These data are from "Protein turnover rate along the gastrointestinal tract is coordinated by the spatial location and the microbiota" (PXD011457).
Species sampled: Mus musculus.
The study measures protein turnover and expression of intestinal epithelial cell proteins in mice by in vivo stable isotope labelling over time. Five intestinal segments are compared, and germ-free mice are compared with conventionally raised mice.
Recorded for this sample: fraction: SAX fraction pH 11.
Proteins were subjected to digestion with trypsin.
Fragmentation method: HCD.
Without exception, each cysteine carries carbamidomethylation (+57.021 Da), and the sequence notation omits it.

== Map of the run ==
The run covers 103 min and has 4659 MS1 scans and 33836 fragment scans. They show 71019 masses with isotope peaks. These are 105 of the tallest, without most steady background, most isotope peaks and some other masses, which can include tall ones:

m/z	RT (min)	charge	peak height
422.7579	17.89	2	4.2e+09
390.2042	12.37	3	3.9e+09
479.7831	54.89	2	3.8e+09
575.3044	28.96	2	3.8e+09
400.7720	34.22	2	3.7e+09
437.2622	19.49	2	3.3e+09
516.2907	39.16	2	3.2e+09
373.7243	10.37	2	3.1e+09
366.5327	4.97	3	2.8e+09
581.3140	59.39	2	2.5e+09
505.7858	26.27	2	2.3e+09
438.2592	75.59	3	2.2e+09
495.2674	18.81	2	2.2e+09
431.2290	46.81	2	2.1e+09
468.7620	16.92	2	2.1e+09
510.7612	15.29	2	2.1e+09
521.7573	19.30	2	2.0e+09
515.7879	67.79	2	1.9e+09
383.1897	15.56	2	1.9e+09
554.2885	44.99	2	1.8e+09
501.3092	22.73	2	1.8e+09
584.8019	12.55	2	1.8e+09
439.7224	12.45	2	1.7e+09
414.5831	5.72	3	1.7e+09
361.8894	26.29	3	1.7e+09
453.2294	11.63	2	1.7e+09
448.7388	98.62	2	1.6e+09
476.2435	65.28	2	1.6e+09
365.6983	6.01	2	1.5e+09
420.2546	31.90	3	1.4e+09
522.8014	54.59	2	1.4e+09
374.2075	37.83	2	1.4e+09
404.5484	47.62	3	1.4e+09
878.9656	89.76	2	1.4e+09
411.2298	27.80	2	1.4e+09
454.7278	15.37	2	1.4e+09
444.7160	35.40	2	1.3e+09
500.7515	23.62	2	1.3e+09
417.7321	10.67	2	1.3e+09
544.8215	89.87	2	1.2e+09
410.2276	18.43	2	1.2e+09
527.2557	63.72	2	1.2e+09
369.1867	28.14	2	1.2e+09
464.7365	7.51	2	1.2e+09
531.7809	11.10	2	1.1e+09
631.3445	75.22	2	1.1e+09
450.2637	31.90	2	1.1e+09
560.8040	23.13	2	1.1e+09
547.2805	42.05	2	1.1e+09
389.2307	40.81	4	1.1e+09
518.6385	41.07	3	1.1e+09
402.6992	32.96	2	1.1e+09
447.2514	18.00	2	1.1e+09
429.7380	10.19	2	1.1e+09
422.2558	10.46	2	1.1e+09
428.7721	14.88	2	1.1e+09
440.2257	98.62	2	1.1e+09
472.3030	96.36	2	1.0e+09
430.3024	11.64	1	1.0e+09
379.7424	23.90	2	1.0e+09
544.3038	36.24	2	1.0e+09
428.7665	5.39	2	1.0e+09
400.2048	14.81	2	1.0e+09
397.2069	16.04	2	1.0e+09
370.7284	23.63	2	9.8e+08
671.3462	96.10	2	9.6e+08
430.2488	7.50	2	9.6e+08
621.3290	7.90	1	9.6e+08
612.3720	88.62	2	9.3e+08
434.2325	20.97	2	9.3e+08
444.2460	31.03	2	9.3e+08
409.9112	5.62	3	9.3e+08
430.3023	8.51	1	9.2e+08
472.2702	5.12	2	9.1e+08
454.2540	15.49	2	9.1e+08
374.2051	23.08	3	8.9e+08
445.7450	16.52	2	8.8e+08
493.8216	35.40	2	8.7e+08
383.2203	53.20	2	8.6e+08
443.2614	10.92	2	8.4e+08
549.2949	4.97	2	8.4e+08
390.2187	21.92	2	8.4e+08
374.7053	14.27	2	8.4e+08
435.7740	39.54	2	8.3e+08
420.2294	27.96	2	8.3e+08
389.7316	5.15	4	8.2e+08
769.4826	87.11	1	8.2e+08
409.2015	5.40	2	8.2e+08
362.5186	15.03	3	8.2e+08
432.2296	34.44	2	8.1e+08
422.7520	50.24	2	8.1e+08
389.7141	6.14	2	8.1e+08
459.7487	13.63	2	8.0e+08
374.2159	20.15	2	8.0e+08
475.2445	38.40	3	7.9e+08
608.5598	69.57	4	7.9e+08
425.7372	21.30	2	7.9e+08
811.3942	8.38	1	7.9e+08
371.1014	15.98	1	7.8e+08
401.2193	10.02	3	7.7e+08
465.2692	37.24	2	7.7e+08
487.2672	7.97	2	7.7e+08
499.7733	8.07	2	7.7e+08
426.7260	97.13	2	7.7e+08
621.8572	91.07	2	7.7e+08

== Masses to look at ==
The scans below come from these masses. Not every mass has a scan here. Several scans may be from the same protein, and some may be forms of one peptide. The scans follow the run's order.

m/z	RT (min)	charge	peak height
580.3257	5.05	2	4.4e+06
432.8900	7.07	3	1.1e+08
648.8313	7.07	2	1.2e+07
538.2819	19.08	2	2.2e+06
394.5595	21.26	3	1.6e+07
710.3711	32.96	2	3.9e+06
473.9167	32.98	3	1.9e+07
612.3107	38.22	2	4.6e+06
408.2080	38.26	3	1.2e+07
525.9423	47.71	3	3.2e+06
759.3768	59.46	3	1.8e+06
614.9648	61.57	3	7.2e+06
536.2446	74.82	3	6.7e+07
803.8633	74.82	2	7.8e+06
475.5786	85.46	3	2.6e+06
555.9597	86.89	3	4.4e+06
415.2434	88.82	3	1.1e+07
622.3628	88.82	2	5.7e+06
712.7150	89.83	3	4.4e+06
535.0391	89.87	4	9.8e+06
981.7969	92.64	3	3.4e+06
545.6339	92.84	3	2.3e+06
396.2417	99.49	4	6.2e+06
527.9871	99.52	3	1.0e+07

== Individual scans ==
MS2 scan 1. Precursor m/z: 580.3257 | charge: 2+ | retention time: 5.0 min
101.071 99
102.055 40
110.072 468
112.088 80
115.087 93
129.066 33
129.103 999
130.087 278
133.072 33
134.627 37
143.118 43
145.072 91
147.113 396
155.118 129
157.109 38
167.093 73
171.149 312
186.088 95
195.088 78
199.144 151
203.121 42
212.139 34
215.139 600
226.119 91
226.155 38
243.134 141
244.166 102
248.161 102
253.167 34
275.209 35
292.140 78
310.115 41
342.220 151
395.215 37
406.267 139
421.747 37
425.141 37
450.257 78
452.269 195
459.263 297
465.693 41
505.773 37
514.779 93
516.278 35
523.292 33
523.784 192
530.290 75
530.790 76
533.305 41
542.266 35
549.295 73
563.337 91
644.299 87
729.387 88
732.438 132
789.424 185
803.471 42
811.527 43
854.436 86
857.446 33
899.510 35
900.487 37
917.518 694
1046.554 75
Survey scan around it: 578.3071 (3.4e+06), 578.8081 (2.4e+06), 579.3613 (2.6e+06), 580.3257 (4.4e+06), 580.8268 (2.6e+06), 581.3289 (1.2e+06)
Peak labels:
147.113  y1+ +K
248.161  y2+ +T
533.305  y4+ +RE
732.438  y6+ +AK
803.471  y7+ +A
917.518  y9+ +GG
459.263  y9++
1046.554  y10+ +E
523.784  y10++
243.134  b2+ +LE
129.103  y1-H2O+
130.087  y1-NH3+
516.278  y4-NH3+
421.747  y8-H2O++
899.510  y9-H2O+
900.487  y9-NH3+
450.257  y9-H2O++
514.779  y10-H2O++
215.139  a2+
101.071  internal-GA-CO
129.066  internal-GA
186.088  internal-GGA
102.055  immonium E
112.088  immonium R-NH3
Possible peptides: {"LEGGAAKRETK": 0.99}

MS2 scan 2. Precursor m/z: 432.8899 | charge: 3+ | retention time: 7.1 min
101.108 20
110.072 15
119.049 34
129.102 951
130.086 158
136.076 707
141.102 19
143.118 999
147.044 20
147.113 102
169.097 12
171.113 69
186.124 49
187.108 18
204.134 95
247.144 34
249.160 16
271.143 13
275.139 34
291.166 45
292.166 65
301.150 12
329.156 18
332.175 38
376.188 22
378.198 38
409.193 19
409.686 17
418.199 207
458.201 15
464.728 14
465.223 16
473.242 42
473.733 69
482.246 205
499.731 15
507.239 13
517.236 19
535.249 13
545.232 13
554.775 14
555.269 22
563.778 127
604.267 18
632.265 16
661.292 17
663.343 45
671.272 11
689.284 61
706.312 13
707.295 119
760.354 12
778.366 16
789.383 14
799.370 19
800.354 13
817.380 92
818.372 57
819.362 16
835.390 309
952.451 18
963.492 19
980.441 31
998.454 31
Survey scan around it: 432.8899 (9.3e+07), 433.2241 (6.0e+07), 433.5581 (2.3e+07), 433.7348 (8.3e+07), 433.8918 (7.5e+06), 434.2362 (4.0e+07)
Peak labels:
147.113  y1+ +K
204.134  y2+ +G
291.166  y3+ +S
378.198  y4+ +S
507.239  y5+ +E
663.343  y6+ +R
332.175  y6++
778.366  y7+ +D
835.390  y8+ +G
418.199  y8++
963.492  y9+ +K
482.246  y9++
563.778  y10++ +Y
376.188  y10+++
171.113  b2+ +GI
129.102  y1-H2O+
130.086  y1-NH3+
186.124  y2-H2O+
187.108  y2-NH3+
760.354  y7-H2O+
817.380  y8-H2O+
409.193  y8-H2O++
409.686  y8-NH3++
473.242  y9-H2O++
473.733  y9-NH3++
554.775  y10-H2O++
555.269  y10-NH3++
143.118  a2+
292.166  internal-YK
301.150  internal-KGD
329.156  internal-GDR
458.201  internal-GDRE
101.108  immonium K
136.076  immonium Y
Possible peptides: {"GIYKGDRESSGK": 0.99}

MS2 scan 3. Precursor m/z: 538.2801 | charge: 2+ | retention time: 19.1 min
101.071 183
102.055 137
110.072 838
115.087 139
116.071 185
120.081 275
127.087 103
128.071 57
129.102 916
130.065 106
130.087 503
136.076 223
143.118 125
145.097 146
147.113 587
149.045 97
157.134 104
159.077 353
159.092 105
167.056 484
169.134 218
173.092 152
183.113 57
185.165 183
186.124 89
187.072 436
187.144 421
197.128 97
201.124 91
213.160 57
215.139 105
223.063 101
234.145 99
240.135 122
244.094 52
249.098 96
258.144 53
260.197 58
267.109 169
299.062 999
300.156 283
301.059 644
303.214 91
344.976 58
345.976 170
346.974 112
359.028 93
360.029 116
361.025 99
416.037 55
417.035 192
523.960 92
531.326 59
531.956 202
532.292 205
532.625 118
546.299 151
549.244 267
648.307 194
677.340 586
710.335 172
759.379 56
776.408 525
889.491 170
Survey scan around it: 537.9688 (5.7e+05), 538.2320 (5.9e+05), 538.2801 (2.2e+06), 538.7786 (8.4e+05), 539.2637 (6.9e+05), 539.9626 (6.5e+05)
Peak labels:
147.113  y1+ +K
303.214  y2+ +R
546.299  y4+ +NE
677.340  y5+ +M
776.408  y6+ +V
889.491  y7+ +L
187.072  b2+ +DA
300.156  b3+ +L
129.102  y1-H2O+
130.087  y1-NH3+
759.379  y6-NH3+
159.077  a2+
102.055  immonium E
Possible peptides: {"DALVMNERK": 0.99}

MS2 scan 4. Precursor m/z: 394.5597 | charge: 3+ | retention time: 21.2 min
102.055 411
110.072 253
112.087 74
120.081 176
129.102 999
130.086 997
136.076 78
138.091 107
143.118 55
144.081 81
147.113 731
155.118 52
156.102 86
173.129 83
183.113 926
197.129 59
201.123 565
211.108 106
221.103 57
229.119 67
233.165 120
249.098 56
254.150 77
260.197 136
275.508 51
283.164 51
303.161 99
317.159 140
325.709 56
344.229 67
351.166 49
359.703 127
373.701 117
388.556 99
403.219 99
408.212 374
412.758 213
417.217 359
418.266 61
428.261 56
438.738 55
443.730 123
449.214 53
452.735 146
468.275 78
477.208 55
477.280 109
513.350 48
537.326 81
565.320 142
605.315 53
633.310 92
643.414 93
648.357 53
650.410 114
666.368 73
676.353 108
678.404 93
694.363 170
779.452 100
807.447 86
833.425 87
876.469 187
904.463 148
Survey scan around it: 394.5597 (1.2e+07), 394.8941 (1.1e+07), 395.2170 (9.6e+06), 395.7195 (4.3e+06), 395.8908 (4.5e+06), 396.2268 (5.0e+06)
Peak labels:
147.113  y1+ +K
260.197  y2+ +L
418.266  y4+ +SA
344.229  y6++ +RL
412.758  y7++ +H
275.508  y7+++
477.280  y8++ +E
229.119  b2+ +EV
129.102  y1-H2O+
130.086  y1-NH3+
468.275  y8-H2O++
211.108  b2-H2O+
477.208  b4-H2O+
633.310  b5-H2O+
317.159  b5-H2O++
373.701  b6-H2O++
833.425  b7-H2O+
417.217  b7-H2O++
904.463  b8-H2O+
452.735  b8-H2O++
102.055  a1+
201.123  a2+
388.556  precursor-H2O+++
428.261  internal-RLSA
110.072  immonium H
112.087  immonium R-NH3
Possible peptides: {"EVEHRLSALK": 0.99}

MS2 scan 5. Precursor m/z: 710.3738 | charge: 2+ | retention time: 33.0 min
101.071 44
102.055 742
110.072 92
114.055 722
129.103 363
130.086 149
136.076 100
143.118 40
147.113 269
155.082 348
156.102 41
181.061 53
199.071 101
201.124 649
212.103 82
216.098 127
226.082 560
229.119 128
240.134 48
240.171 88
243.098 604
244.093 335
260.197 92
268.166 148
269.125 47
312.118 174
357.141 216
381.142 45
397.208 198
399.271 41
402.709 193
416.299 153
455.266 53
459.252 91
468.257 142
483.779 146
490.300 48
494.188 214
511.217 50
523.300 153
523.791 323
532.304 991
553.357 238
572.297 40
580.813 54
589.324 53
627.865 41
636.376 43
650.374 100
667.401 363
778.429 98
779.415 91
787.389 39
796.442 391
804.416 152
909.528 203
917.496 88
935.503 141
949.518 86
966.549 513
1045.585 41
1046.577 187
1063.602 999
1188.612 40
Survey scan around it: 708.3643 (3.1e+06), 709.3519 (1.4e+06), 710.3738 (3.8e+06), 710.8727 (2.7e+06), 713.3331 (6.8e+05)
Peak labels:
147.113  y1+ +K
260.197  y2+ +I
416.299  y3+ +R
553.357  y4+ +H
667.401  y5+ +N
796.442  y6+ +E
909.528  y7+ +L
455.266  y7++
966.549  y8+ +G
483.779  y8++
1063.602  y9+ +P
532.304  y9++
589.324  y10++ +N
114.055  b1+ +[Acetyl]-A
243.098  b2+ +E
357.141  b3+ +N
511.217  b5+ +PG
129.103  y1-H2O+
130.086  y1-NH3+
399.271  y3-NH3+
650.374  y5-NH3+
778.429  y6-H2O+
779.415  y6-NH3+
949.518  y8-NH3+
1045.585  y9-H2O+
1046.577  y9-NH3+
523.300  y9-H2O++
523.791  y9-NH3++
580.813  y10-NH3++
494.188  b5-NH3+
155.082  internal-PG
212.103  internal-NP
216.098  internal-EN-CO
226.082  internal-EN-H2O
244.093  internal-EN
268.166  internal-PGL
269.125  internal-NPG
397.208  internal-PGLE
102.055  immonium E
110.072  immonium H
Possible peptides: {"[Acetyl]-AENPGLENHRIK": 0.99}

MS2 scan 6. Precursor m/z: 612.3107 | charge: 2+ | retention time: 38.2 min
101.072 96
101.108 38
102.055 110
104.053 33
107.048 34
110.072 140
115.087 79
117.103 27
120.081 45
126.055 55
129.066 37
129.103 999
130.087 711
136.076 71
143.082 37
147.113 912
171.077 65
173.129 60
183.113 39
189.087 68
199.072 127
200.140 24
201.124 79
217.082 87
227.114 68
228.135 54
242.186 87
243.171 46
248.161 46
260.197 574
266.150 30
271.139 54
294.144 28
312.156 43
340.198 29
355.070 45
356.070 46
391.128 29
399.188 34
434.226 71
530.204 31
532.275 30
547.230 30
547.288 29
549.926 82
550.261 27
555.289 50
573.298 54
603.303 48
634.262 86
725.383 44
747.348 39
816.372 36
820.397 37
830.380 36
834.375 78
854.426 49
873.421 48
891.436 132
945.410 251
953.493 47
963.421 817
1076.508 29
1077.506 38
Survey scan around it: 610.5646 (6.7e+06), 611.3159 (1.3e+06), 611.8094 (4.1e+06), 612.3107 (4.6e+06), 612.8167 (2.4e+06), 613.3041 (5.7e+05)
Peak labels:
147.113  y1+ +K
260.197  y2+ +L
547.288  y10++
217.082  b2+ +ES
573.298  b5+ +LSR
963.421  b9+
1076.508  b10+ +L
129.103  y1-H2O+
130.087  y1-NH3+
242.186  y2-H2O+
243.171  y2-NH3+
199.072  b2-H2O+
312.156  b3-H2O+
399.188  b4-H2O+
555.289  b5-H2O+
830.380  b8-H2O+
945.410  b9-H2O+
102.055  a1+
189.087  a2+
173.129  internal-SL-CO
183.113  internal-SL-H2O
201.124  internal-SL
391.128  internal-MGSD
101.108  immonium K
104.053  immonium M
1077.506  b10+ M+1
Possible peptides: {"ESLSRMGSDLK as its M+1 isotope": 0.99}

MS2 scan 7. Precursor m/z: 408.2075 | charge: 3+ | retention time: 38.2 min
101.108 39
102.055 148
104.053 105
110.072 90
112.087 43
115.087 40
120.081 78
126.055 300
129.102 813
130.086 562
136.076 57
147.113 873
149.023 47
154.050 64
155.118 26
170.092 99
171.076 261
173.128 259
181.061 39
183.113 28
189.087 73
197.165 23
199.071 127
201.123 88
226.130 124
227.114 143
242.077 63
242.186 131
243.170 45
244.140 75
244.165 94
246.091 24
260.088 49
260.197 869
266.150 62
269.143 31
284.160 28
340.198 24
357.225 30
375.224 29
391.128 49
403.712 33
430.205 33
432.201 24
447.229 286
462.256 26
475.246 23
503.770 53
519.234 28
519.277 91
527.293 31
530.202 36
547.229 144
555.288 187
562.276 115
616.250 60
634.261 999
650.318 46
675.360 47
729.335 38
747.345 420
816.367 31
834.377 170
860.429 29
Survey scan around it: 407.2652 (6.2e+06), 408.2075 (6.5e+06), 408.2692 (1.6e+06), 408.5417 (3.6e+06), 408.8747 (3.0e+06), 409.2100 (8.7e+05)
Peak labels:
147.113  y1+ +K
260.197  y2+ +L
375.224  y3+ +D
462.256  y4+ +S
519.277  y5+ +G
650.318  y6+ +M
403.712  y7++ +R
447.229  y8++ +S
503.770  y9++ +L
129.102  y1-H2O+
130.086  y1-NH3+
242.186  y2-H2O+
243.170  y2-NH3+
199.071  b2-H2O+
555.288  b5-H2O+
102.055  a1+
189.087  a2+
242.077  internal-GSD-H2O
260.088  internal-GSD
357.225  internal-LSR
391.128  internal-MGSD
432.201  internal-SRMG
101.108  immonium K
104.053  immonium M
112.087  immonium R-NH3
Possible peptides: {"ESLSRMGSDLK": 0.99}

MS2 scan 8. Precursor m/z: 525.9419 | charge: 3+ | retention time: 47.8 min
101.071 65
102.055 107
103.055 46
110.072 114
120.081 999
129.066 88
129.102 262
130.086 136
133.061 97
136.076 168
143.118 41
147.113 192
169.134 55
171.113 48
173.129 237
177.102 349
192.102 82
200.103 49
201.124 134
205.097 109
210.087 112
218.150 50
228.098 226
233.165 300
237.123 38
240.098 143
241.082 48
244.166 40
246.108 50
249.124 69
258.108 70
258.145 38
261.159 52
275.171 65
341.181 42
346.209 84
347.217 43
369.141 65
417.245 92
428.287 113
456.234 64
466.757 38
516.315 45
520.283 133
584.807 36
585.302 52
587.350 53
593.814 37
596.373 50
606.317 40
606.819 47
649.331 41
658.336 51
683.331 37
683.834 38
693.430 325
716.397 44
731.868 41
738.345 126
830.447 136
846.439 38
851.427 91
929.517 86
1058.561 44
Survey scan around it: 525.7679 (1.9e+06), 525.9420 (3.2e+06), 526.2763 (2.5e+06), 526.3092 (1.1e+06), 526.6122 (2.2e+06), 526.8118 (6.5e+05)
Peak labels:
147.113  y1+ +K
275.171  y2+ +Q
346.209  y3+ +A
830.447  y7+
929.517  y8+ +V
1058.561  y9+ +E
593.814  y10++ +Q
658.336  y11++ +E
731.868  y12++ +F
261.159  b2+ +LF
129.102  y1-H2O+
130.086  y1-NH3+
258.145  y2-NH3+
584.807  y10-H2O++
585.302  y10-NH3++
649.331  y11-H2O++
233.165  a2+
101.071  immonium Q
102.055  immonium E
120.081  immonium F
Possible peptides: {"LFEQEVAQREAQK": 0.99}
Likely co-fragmented peptide: GFEEAVAAGAK/2 at m/z 525.27, with b2+ 205.097, y2+ 218.150, y5+ 417.245, y6+ 516.315, y7+ 587.350, y8+ 716.397

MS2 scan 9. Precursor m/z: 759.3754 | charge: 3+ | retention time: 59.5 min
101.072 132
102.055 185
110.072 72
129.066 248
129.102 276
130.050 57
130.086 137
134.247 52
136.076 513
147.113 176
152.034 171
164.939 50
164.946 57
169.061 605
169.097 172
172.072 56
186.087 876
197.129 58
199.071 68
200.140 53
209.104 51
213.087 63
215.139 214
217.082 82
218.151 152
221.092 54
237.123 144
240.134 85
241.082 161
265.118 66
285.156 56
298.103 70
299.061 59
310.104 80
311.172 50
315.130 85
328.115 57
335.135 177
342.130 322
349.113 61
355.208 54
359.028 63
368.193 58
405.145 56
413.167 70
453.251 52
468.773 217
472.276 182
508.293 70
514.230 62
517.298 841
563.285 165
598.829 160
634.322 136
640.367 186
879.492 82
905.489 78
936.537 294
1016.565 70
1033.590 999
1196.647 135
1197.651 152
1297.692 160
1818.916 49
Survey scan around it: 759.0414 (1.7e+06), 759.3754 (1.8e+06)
Peak labels:
147.113  y1+ +K
218.151  y2+ +A
355.208  y3+ +H
936.537  y9+
468.773  y9++
1033.590  y10+ +P
517.298  y10++
1196.647  y11+ +Y
598.829  y11++
1297.692  y12+ +T
186.087  b2+ +GQ
315.130  b3+ +E
129.102  y1-H2O+
130.086  y1-NH3+
200.140  y2-H2O+
1016.565  y10-NH3+
508.293  y10-H2O++
169.061  b2-NH3+
298.103  b3-NH3+
169.097  internal-PA
172.072  internal-GN
197.129  internal-IT-H2O
199.071  internal-ES-H2O
209.104  internal-AH
215.139  internal-IT
217.082  internal-ES
221.092  internal-YG
237.123  internal-TY-CO
265.118  internal-TY
285.156  internal-GNI
335.135  internal-YGN
101.072  immonium Q
102.055  immonium E
110.072  immonium H
136.076  immonium Y
1197.651  y11+ M+1
Possible peptides: {"GQESEYGNITYPPAVRSAHAK as its M+1 isotope": 0.90}

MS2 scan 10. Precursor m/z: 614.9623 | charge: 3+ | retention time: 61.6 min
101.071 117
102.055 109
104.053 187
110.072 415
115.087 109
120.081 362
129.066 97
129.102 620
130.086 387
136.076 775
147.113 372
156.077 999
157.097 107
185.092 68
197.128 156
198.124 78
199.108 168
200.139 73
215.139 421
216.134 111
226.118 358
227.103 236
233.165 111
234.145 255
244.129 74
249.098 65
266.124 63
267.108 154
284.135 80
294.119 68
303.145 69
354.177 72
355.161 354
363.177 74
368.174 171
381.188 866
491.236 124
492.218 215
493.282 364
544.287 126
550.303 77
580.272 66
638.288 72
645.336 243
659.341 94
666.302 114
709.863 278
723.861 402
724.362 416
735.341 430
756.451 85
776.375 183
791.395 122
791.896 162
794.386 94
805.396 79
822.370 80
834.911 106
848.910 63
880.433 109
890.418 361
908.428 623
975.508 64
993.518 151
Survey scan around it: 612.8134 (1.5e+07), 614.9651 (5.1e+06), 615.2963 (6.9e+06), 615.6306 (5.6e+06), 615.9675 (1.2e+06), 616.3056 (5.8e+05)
Peak labels:
156.077  y1+ +H
284.135  y2+ +Q
381.188  y3+ +P
638.288  y5+ +EQ
735.341  y6+ +P
368.174  y6++
822.370  y7+ +S
794.386  b6+
908.428  b7+ +N
266.124  y2-H2O+
267.108  y2-NH3+
363.177  y3-H2O+
491.236  y4-H2O+
492.218  y4-NH3+
848.910  y14-NH3++
544.287  b4-H2O+
645.336  b5-H2O+
776.375  b6-H2O+
890.418  b7-H2O+
102.055  a1+
215.139  a2+
880.433  a7+
157.097  internal-SP-CO
185.092  internal-SP
198.124  internal-QP-CO
199.108  internal-PE-CO
226.118  internal-QP
227.103  internal-PE
354.177  internal-QPQ
355.161  internal-PEQ
580.272  internal-PEQPQ
101.071  immonium Q
104.053  immonium M
110.072  immonium H
136.076  immonium Y
Possible peptides: {"EIYRTMNISPEQPQH": 0.90}

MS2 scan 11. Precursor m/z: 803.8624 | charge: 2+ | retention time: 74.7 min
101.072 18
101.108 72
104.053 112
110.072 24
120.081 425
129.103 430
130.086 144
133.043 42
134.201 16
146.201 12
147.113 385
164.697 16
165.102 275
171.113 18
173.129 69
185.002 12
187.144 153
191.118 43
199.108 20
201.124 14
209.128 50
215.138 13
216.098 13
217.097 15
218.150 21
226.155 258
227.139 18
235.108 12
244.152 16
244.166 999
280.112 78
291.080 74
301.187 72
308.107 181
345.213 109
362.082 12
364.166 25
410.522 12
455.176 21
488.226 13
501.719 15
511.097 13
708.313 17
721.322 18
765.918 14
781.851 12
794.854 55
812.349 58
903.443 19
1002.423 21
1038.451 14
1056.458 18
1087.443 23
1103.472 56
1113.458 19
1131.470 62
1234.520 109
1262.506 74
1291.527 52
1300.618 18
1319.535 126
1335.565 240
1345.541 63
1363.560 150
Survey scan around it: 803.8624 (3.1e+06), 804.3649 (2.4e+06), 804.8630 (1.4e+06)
Peak labels:
147.113  y1+ +K
244.166  y2+ +P
345.213  y3+ +T
308.107  b2+ +FC
455.176  b3+ +F
812.349  b6+ +SNR
1131.470  b9+ +MST
1262.506  b10+ +M
1363.560  b11+ +T
129.103  y1-H2O+
130.086  y1-NH3+
226.155  y2-H2O+
227.139  y2-NH3+
721.322  y12-H2O++
1113.458  b9-H2O+
1345.541  b11-H2O+
280.112  a2+
1103.472  a9+
1234.520  a10+
1335.565  a11+
794.854  precursor-H2O++
171.113  internal-TP-CO
199.108  internal-TP
217.097  internal-FS-H2O
235.108  internal-FS
101.108  immonium K
104.053  immonium M
120.081  immonium F
133.043  immonium C(cam)
Possible peptides: {"FCFSNRMSTMTPK": 0.99}

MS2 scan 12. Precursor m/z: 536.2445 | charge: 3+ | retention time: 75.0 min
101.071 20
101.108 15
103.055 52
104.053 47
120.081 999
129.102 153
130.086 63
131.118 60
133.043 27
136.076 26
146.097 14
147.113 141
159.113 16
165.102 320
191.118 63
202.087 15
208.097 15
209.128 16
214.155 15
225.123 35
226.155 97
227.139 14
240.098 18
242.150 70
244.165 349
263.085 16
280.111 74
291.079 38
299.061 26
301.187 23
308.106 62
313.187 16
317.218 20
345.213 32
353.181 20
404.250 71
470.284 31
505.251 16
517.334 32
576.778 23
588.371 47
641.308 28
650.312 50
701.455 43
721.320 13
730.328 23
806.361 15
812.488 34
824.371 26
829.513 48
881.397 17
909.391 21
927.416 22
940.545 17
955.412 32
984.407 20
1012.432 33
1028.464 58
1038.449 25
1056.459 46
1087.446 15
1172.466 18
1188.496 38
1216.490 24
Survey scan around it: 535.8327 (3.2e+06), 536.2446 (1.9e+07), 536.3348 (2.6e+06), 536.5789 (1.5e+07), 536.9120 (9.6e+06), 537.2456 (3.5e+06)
Same neutral mass as scan 11, at another charge and at about the same time. Recurring here: scan 11's b2+, y1+, y2+ and y3+.
Peak labels:
147.113  y1+ +K
244.165  y2+ +P
345.213  y3+ +T
576.778  y10++
650.312  y11++ +F
730.328  y12++ +C
308.106  b2+ +FC
129.102  y1-H2O+
130.086  y1-NH3+
226.155  y2-H2O+
227.139  y2-NH3+
641.308  y11-H2O++
721.320  y12-H2O++
280.111  a2+
505.251  internal-FSNR
101.108  immonium K
104.053  immonium M
120.081  immonium F
133.043  immonium C(cam)
Possible peptides: {"FCFSNRMSTMTPK": 0.99}

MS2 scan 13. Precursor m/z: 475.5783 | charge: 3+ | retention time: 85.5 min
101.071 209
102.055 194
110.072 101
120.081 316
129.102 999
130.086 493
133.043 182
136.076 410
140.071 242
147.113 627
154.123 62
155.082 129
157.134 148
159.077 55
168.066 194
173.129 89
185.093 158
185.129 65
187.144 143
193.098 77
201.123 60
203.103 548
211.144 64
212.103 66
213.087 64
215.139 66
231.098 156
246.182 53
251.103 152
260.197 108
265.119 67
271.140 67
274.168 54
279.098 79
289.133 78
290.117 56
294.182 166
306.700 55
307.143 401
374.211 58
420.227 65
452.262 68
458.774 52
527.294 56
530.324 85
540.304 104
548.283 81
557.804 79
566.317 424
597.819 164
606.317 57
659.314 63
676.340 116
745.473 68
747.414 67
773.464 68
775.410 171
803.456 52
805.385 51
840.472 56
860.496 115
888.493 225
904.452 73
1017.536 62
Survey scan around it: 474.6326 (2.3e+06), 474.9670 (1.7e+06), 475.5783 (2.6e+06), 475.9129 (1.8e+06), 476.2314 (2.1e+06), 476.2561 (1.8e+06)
Peak labels:
147.113  y1+ +K
307.143  y2+ +C
420.227  y3+ +L
803.456  y6+ +RQV
458.774  y7++ +L
540.304  y8++ +Y
597.819  y9++ +D
231.098  b2+ +TE
129.102  y1-H2O+
130.086  y1-NH3+
289.133  y2-H2O+
290.117  y2-NH3+
213.087  b2-H2O+
203.103  a2+
548.283  internal-DYLR
101.071  immonium Q
102.055  immonium E
133.043  immonium C(cam)
136.076  immonium Y
Possible peptides: {"TEDYLRQVLCK": 0.99}

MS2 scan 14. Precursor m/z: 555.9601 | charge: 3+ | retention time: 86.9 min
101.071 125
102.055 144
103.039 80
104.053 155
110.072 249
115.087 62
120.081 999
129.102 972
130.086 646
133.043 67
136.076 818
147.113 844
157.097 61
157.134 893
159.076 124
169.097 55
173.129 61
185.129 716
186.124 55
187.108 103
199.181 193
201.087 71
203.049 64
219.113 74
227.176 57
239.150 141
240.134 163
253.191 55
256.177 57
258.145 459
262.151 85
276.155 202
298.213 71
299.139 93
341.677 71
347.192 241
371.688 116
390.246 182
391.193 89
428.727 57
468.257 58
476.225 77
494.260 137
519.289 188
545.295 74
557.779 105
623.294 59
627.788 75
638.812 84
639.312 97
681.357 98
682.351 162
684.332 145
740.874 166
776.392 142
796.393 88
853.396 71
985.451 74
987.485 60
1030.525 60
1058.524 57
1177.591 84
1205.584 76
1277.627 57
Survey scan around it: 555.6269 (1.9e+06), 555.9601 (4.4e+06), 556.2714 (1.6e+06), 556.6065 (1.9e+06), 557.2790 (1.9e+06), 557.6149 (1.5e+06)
Peak labels:
147.113  y1+ +K
276.155  y2+ +E
347.192  y3+ +A
494.260  y4+ +F
627.788  y10++
684.332  y11++ +I
740.874  y12++ +L
776.392  y13++ +A
185.129  b2+ +IA
298.213  b3+ +L
129.102  y1-H2O+
130.086  y1-NH3+
258.145  y2-H2O+
157.134  a2+
199.181  internal-LI-CO
201.087  internal-AE
219.113  internal-FA
227.176  internal-LI
101.071  immonium Q
102.055  immonium E
104.053  immonium M
120.081  immonium F
133.043  immonium C(cam)
Possible peptides: {"IALIQRGQCMFAEK as its M+1 isotope": 0.99}

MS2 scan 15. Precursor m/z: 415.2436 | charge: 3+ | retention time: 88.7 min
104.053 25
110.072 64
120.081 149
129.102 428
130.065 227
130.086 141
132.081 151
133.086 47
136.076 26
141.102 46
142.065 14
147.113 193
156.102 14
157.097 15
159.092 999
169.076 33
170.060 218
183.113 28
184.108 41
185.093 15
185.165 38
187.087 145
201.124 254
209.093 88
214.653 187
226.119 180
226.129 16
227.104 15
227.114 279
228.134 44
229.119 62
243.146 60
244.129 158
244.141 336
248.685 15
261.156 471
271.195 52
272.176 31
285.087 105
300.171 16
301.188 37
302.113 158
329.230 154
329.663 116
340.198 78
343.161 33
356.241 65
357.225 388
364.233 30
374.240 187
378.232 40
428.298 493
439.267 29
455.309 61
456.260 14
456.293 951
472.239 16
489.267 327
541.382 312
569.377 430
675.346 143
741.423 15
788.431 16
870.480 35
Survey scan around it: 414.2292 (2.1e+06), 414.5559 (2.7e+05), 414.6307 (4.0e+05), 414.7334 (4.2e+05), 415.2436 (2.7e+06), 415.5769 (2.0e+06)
Peak labels:
147.113  y1+ +K
261.156  y2+ +N
374.240  y3+ +I
489.267  y4+ +D
675.346  y5+ +W
788.431  y6+ +L
244.141  b2+ +SR
357.225  b3+ +L
456.293  b4+ +V
569.377  b5+ +L
378.232  b6++ +W
870.480  b7+ +D
129.102  y1-H2O+
130.086  y1-NH3+
243.146  y2-H2O+
244.129  y2-NH3+
472.239  y4-NH3+
329.663  y5-NH3++
226.129  b2-H2O+
227.114  b2-NH3+
340.198  b3-NH3+
439.267  b4-NH3+
329.230  a3+
428.298  a4+
541.382  a5+
201.124  internal-DI-CO
228.134  internal-IN
229.119  internal-DI
272.176  internal-LW-CO
300.171  internal-LW
302.113  internal-WD
343.161  internal-DIN
159.092  immonium W
Possible peptides: {"SRLVLWDINK": 0.99}

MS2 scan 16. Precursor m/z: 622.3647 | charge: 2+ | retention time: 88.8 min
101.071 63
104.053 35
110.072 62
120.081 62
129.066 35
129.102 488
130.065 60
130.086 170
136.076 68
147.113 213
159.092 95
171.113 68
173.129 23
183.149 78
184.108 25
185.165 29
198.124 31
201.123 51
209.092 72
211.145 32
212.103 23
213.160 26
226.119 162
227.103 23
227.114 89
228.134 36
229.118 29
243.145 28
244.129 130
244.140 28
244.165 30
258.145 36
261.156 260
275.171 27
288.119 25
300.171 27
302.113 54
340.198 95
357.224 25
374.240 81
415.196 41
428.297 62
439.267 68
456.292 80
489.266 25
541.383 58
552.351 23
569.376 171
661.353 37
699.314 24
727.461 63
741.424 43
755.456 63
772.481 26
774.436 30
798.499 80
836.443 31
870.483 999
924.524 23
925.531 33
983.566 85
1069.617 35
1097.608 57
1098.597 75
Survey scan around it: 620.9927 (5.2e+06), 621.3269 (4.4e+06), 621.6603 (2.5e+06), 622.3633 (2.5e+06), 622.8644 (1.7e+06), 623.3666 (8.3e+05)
The same neutral mass as scan 15, at another charge and at about the same time. Recurring here: that scan's b3+, b4+, b5+, b7+, y1+, y2+, y3+ and y4+.
Peak labels:
147.113  y1+ +K
261.156  y2+ +N
374.240  y3+ +I
489.266  y4+ +D
244.140  b2+ +SR
357.224  b3+ +L
456.292  b4+ +V
569.376  b5+ +L
755.456  b6+ +W
870.483  b7+ +D
983.566  b8+ +I
1097.608  b9+ +N
129.102  y1-H2O+
130.086  y1-NH3+
243.145  y2-H2O+
244.129  y2-NH3+
227.114  b2-NH3+
340.198  b3-NH3+
439.267  b4-NH3+
552.351  b5-NH3+
428.297  a4+
541.383  a5+
727.461  a6+
1069.617  a9+
185.165  internal-LV-CO
201.123  internal-DI-CO
213.160  internal-LV
228.134  internal-IN
229.118  internal-DI
300.171  internal-LW
302.113  internal-WD
415.196  internal-LWD
159.092  immonium W
Possible peptides: {"SRLVLWDINK": 0.99}

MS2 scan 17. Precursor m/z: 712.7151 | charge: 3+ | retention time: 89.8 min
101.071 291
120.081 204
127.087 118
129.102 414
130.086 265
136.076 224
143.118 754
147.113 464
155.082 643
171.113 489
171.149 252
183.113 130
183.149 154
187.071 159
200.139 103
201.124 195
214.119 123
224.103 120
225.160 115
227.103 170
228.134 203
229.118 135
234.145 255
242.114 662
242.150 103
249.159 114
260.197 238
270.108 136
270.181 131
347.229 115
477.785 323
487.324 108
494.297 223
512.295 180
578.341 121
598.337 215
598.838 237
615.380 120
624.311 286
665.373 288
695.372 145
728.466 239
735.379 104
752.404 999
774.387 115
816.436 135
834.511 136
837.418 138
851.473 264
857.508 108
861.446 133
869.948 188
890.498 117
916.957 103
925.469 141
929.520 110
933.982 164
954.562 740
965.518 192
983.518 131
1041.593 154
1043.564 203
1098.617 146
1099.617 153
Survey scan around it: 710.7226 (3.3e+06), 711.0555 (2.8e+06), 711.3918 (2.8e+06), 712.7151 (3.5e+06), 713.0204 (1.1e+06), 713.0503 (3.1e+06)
Peak labels:
147.113  y1+ +K
578.341  y4+ +FQR
665.373  y5+ +S
752.404  y6+ +S
851.473  y7+ +V
965.518  y8+ +N
869.948  y14++
933.982  y15++ +Q
983.518  y16++ +V
171.113  b2+ +GL
270.181  b3+ +V
816.436  b7+
929.520  b8+ +L
1043.564  b9+ +N
129.102  y1-H2O+
130.086  y1-NH3+
735.379  y6-NH3+
861.446  y14-NH3++
925.469  y15-NH3++
143.118  a2+
101.071  immonium Q
120.081  immonium F
Possible peptides: {"GLVQFRDLNQNVSSFQRK": 0.99}

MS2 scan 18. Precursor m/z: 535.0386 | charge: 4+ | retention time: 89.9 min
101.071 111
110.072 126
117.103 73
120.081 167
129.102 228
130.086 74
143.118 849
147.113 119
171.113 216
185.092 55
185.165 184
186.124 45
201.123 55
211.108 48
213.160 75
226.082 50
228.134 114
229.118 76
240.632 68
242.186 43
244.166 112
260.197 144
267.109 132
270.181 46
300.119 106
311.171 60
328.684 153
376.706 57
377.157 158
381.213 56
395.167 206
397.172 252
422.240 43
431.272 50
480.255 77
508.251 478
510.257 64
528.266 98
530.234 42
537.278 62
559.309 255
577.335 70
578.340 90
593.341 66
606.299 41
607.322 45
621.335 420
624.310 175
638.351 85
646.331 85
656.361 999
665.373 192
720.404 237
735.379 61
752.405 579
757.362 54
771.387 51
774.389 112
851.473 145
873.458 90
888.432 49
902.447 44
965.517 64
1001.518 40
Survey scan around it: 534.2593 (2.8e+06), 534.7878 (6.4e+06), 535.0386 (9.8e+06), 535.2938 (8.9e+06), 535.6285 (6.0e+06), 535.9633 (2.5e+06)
Peak labels:
147.113  y1+ +K
431.272  y3+ +QR
578.340  y4+ +F
665.373  y5+ +S
752.405  y6+ +S
376.706  y6++
851.473  y7+ +V
965.517  y8+ +N
171.113  b2+ +GL
270.181  b3+ +V
129.102  y1-H2O+
130.086  y1-NH3+
735.379  y6-NH3+
381.213  b4-NH3+
771.387  b14-NH3++
143.118  a2+
242.186  a3+
101.071  immonium Q
120.081  immonium F
Possible peptides: {"GLVQFRDLNQNVSSFQRK as its M+1 isotope": 0.98}

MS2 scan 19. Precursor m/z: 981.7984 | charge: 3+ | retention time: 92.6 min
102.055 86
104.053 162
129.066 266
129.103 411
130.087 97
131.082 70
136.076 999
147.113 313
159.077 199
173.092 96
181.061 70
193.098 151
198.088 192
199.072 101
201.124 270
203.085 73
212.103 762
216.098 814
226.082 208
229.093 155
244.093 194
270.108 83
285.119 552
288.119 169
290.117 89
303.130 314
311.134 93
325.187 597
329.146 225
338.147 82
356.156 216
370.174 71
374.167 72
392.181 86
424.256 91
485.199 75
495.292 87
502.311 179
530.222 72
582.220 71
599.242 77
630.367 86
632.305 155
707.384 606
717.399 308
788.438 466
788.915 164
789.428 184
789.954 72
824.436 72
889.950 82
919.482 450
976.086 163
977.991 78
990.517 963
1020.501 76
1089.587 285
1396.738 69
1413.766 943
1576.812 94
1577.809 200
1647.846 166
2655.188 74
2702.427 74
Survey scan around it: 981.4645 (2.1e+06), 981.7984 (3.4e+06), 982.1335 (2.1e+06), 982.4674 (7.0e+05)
Peak labels:
147.113  y1+ +K
502.311  y4+ +RQA
630.367  y5+ +Q
717.399  y6+ +S
788.438  y7+ +A
919.482  y8+ +M
990.517  y9+ +A
1089.587  y10+ +V
1413.766  y13+ +PNL
707.384  y13++
1576.812  y14+ +Y
788.915  y14++
1647.846  y15+ +A
824.436  y15++
889.950  y16++ +M
1020.501  y19++ +SSS
216.098  b2+ +TN
303.130  b3+ +S
374.167  b4+ +A
129.103  y1-H2O+
130.087  y1-NH3+
201.124  y2-NH3+
1396.738  y13-NH3+
198.088  b2-H2O+
199.072  b2-NH3+
285.119  b3-H2O+
356.156  b4-H2O+
485.199  b5-H2O+
599.242  b6-H2O+
131.082  internal-SA-CO
159.077  internal-SA
173.092  internal-TA
203.085  internal-MA
212.103  internal-PN
226.082  internal-EN-H2O
229.093  internal-NN
244.093  internal-EN
270.108  internal-SAE-H2O
288.119  internal-SAE
290.117  internal-SMA
325.187  internal-PNL
424.256  internal-PNLV
495.292  internal-PNLVA
102.055  immonium E
104.053  immonium M
136.076  immonium Y
1577.809  y14+ M+1
Possible peptides: {"TNSAENNTASSSMAYPNLVAMASQRQAK as its M+1 isotope": 0.99}

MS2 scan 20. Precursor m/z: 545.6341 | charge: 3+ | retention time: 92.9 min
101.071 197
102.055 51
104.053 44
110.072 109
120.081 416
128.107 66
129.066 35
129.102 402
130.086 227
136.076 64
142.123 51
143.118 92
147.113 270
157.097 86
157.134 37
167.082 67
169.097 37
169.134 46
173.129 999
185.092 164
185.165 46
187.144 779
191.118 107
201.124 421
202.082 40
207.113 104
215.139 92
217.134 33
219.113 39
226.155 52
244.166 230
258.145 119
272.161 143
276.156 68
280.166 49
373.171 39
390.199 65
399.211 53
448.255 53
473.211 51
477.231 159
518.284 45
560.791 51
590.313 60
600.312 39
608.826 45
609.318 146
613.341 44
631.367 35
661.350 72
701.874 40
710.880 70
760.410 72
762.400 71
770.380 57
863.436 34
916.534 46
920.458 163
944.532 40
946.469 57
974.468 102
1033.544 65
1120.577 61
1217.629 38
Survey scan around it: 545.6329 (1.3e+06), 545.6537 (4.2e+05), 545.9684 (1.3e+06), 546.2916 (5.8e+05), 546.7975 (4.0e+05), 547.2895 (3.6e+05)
Peak labels:
147.113  y1+ +K
276.156  y2+ +E
390.199  y3+ +N
477.231  y4+ +S
590.313  y5+ +L
661.350  y6+ +A
762.400  y7+ +T
710.880  y12++
215.139  b2+ +TL
613.341  b5+ +QNR
760.410  b6+ +F
129.102  y1-H2O+
130.086  y1-NH3+
258.145  y2-H2O+
373.171  y3-NH3+
701.874  y12-H2O++
187.144  a2+
272.161  internal-ALS
399.211  internal-QNR
101.071  immonium Q
102.055  immonium E
120.081  immonium F
Possible peptides: {"TLQNRFLTALSNEK": 0.99}

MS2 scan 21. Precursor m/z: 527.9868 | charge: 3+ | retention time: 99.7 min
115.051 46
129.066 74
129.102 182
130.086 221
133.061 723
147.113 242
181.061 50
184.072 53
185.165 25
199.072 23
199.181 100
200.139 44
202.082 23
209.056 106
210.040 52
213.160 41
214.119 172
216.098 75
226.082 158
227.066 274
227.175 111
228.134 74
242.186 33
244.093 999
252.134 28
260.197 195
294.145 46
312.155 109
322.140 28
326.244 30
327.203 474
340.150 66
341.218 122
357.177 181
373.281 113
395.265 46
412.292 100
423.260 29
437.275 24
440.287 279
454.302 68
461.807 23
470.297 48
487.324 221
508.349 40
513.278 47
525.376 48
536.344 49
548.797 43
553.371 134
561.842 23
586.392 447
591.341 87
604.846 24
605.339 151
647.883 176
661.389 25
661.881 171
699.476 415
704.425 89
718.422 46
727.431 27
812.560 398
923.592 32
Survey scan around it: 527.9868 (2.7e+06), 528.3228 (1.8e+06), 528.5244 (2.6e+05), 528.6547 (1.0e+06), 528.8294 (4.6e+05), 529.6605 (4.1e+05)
Peak labels:
147.113  y1+ +K
260.197  y2+ +L
373.281  y3+ +L
513.278  b9++
548.797  b10++ +A
605.339  b11++ +L
661.881  b12++ +L
718.422  b13++ +L
129.102  y1-H2O+
130.086  y1-NH3+
242.186  y2-H2O+
Possible peptides: {"AEDRANVLRALLLK": 0.90}
Likely co-fragmented peptide: DQLIVNLLK/2 at m/z 528.33, with b2+ 244.093, b3+ 357.177, y4+ 487.324, y5+ 586.392, y6+ 699.476, y7+ 812.560

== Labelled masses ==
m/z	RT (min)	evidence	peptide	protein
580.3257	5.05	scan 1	LEGGAAKRETK	Epb41l2
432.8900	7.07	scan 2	GIYKGDRESSGK	Tmed2
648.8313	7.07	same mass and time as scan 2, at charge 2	GIYKGDRESSGK	Tmed2
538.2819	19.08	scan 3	DALVMNERK	Setd2
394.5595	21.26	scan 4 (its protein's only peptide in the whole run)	EVEHRLSALK	Igbp1 (rests on one peptide)
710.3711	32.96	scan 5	[Acetyl]-AENPGLENHRIK	Kpna3
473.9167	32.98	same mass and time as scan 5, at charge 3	[Acetyl]-AENPGLENHRIK	Kpna3
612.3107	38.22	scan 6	ESLSRMGSDLK as its M+1 isotope	Sec23ip
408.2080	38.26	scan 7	ESLSRMGSDLK	Sec23ip
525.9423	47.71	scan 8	LFEQEVAQREAQK	Setd2
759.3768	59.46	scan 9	GQESEYGNITYPPAVRSAHAK as its M+1 isotope	Ptpn6
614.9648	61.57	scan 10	EIYRTMNISPEQPQH	Sec23ip
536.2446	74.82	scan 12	FCFSNRMSTMTPK	Tmed2
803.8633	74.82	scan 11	FCFSNRMSTMTPK	Tmed2
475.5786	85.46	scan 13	TEDYLRQVLCK	Atp6v0a2
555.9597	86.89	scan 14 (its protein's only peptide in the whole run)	IALIQRGQCMFAEK as its M+1 isotope	Edem3 (rests on one peptide)
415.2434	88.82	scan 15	SRLVLWDINK	Hsd17b13
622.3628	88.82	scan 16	SRLVLWDINK	Hsd17b13
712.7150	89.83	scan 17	GLVQFRDLNQNVSSFQRK	Atp6v0a2
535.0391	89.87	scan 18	GLVQFRDLNQNVSSFQRK as its M+1 isotope	Atp6v0a2
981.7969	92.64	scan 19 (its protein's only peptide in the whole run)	TNSAENNTASSSMAYPNLVAMASQRQAK as its M+1 isotope	Igbp1 (rests on one peptide)
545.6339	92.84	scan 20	TLQNRFLTALSNEK	Setd2
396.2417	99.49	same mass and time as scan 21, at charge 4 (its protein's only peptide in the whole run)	AEDRANVLRALLLK	Slc4a2 (rests on one peptide)
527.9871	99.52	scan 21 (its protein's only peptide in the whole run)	AEDRANVLRALLLK	Slc4a2 (rests on one peptide)

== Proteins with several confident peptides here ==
- Scans 2, 11 and 12: 2 peptides of Transmembrane emp24 domain-containing protein 2 (Tmed2, Q9R0Q3). These scans cover residues 68-79 and 92-104 of its 201 residues.
- Scans 3, 8 and 20: 3 peptides of Histone-lysine N-methyltransferase SETD2 (Setd2, E9Q5F9). These scans cover residues 84-97, 1353-1361 and 2097-2109 of its 2537 residues.
- Scans 4 and 19: 2 peptides of Immunoglobulin-binding protein 1 (Igbp1, Q61249). These scans cover residues 132-159 and 168-177 of its 340 residues.
- Scans 6, 7 and 10: 2 peptides of SEC23-interacting protein (Sec23ip, Q6NZC7). These scans cover residues 859-869 and 984-998 of its 998 residues.
- Scans 13, 17 and 18: 2 peptides of V-type proton ATPase 116 kDa subunit a 2 (Atp6v0a2, P15920). These scans cover residues 33-50 and 280-290 of its 856 residues.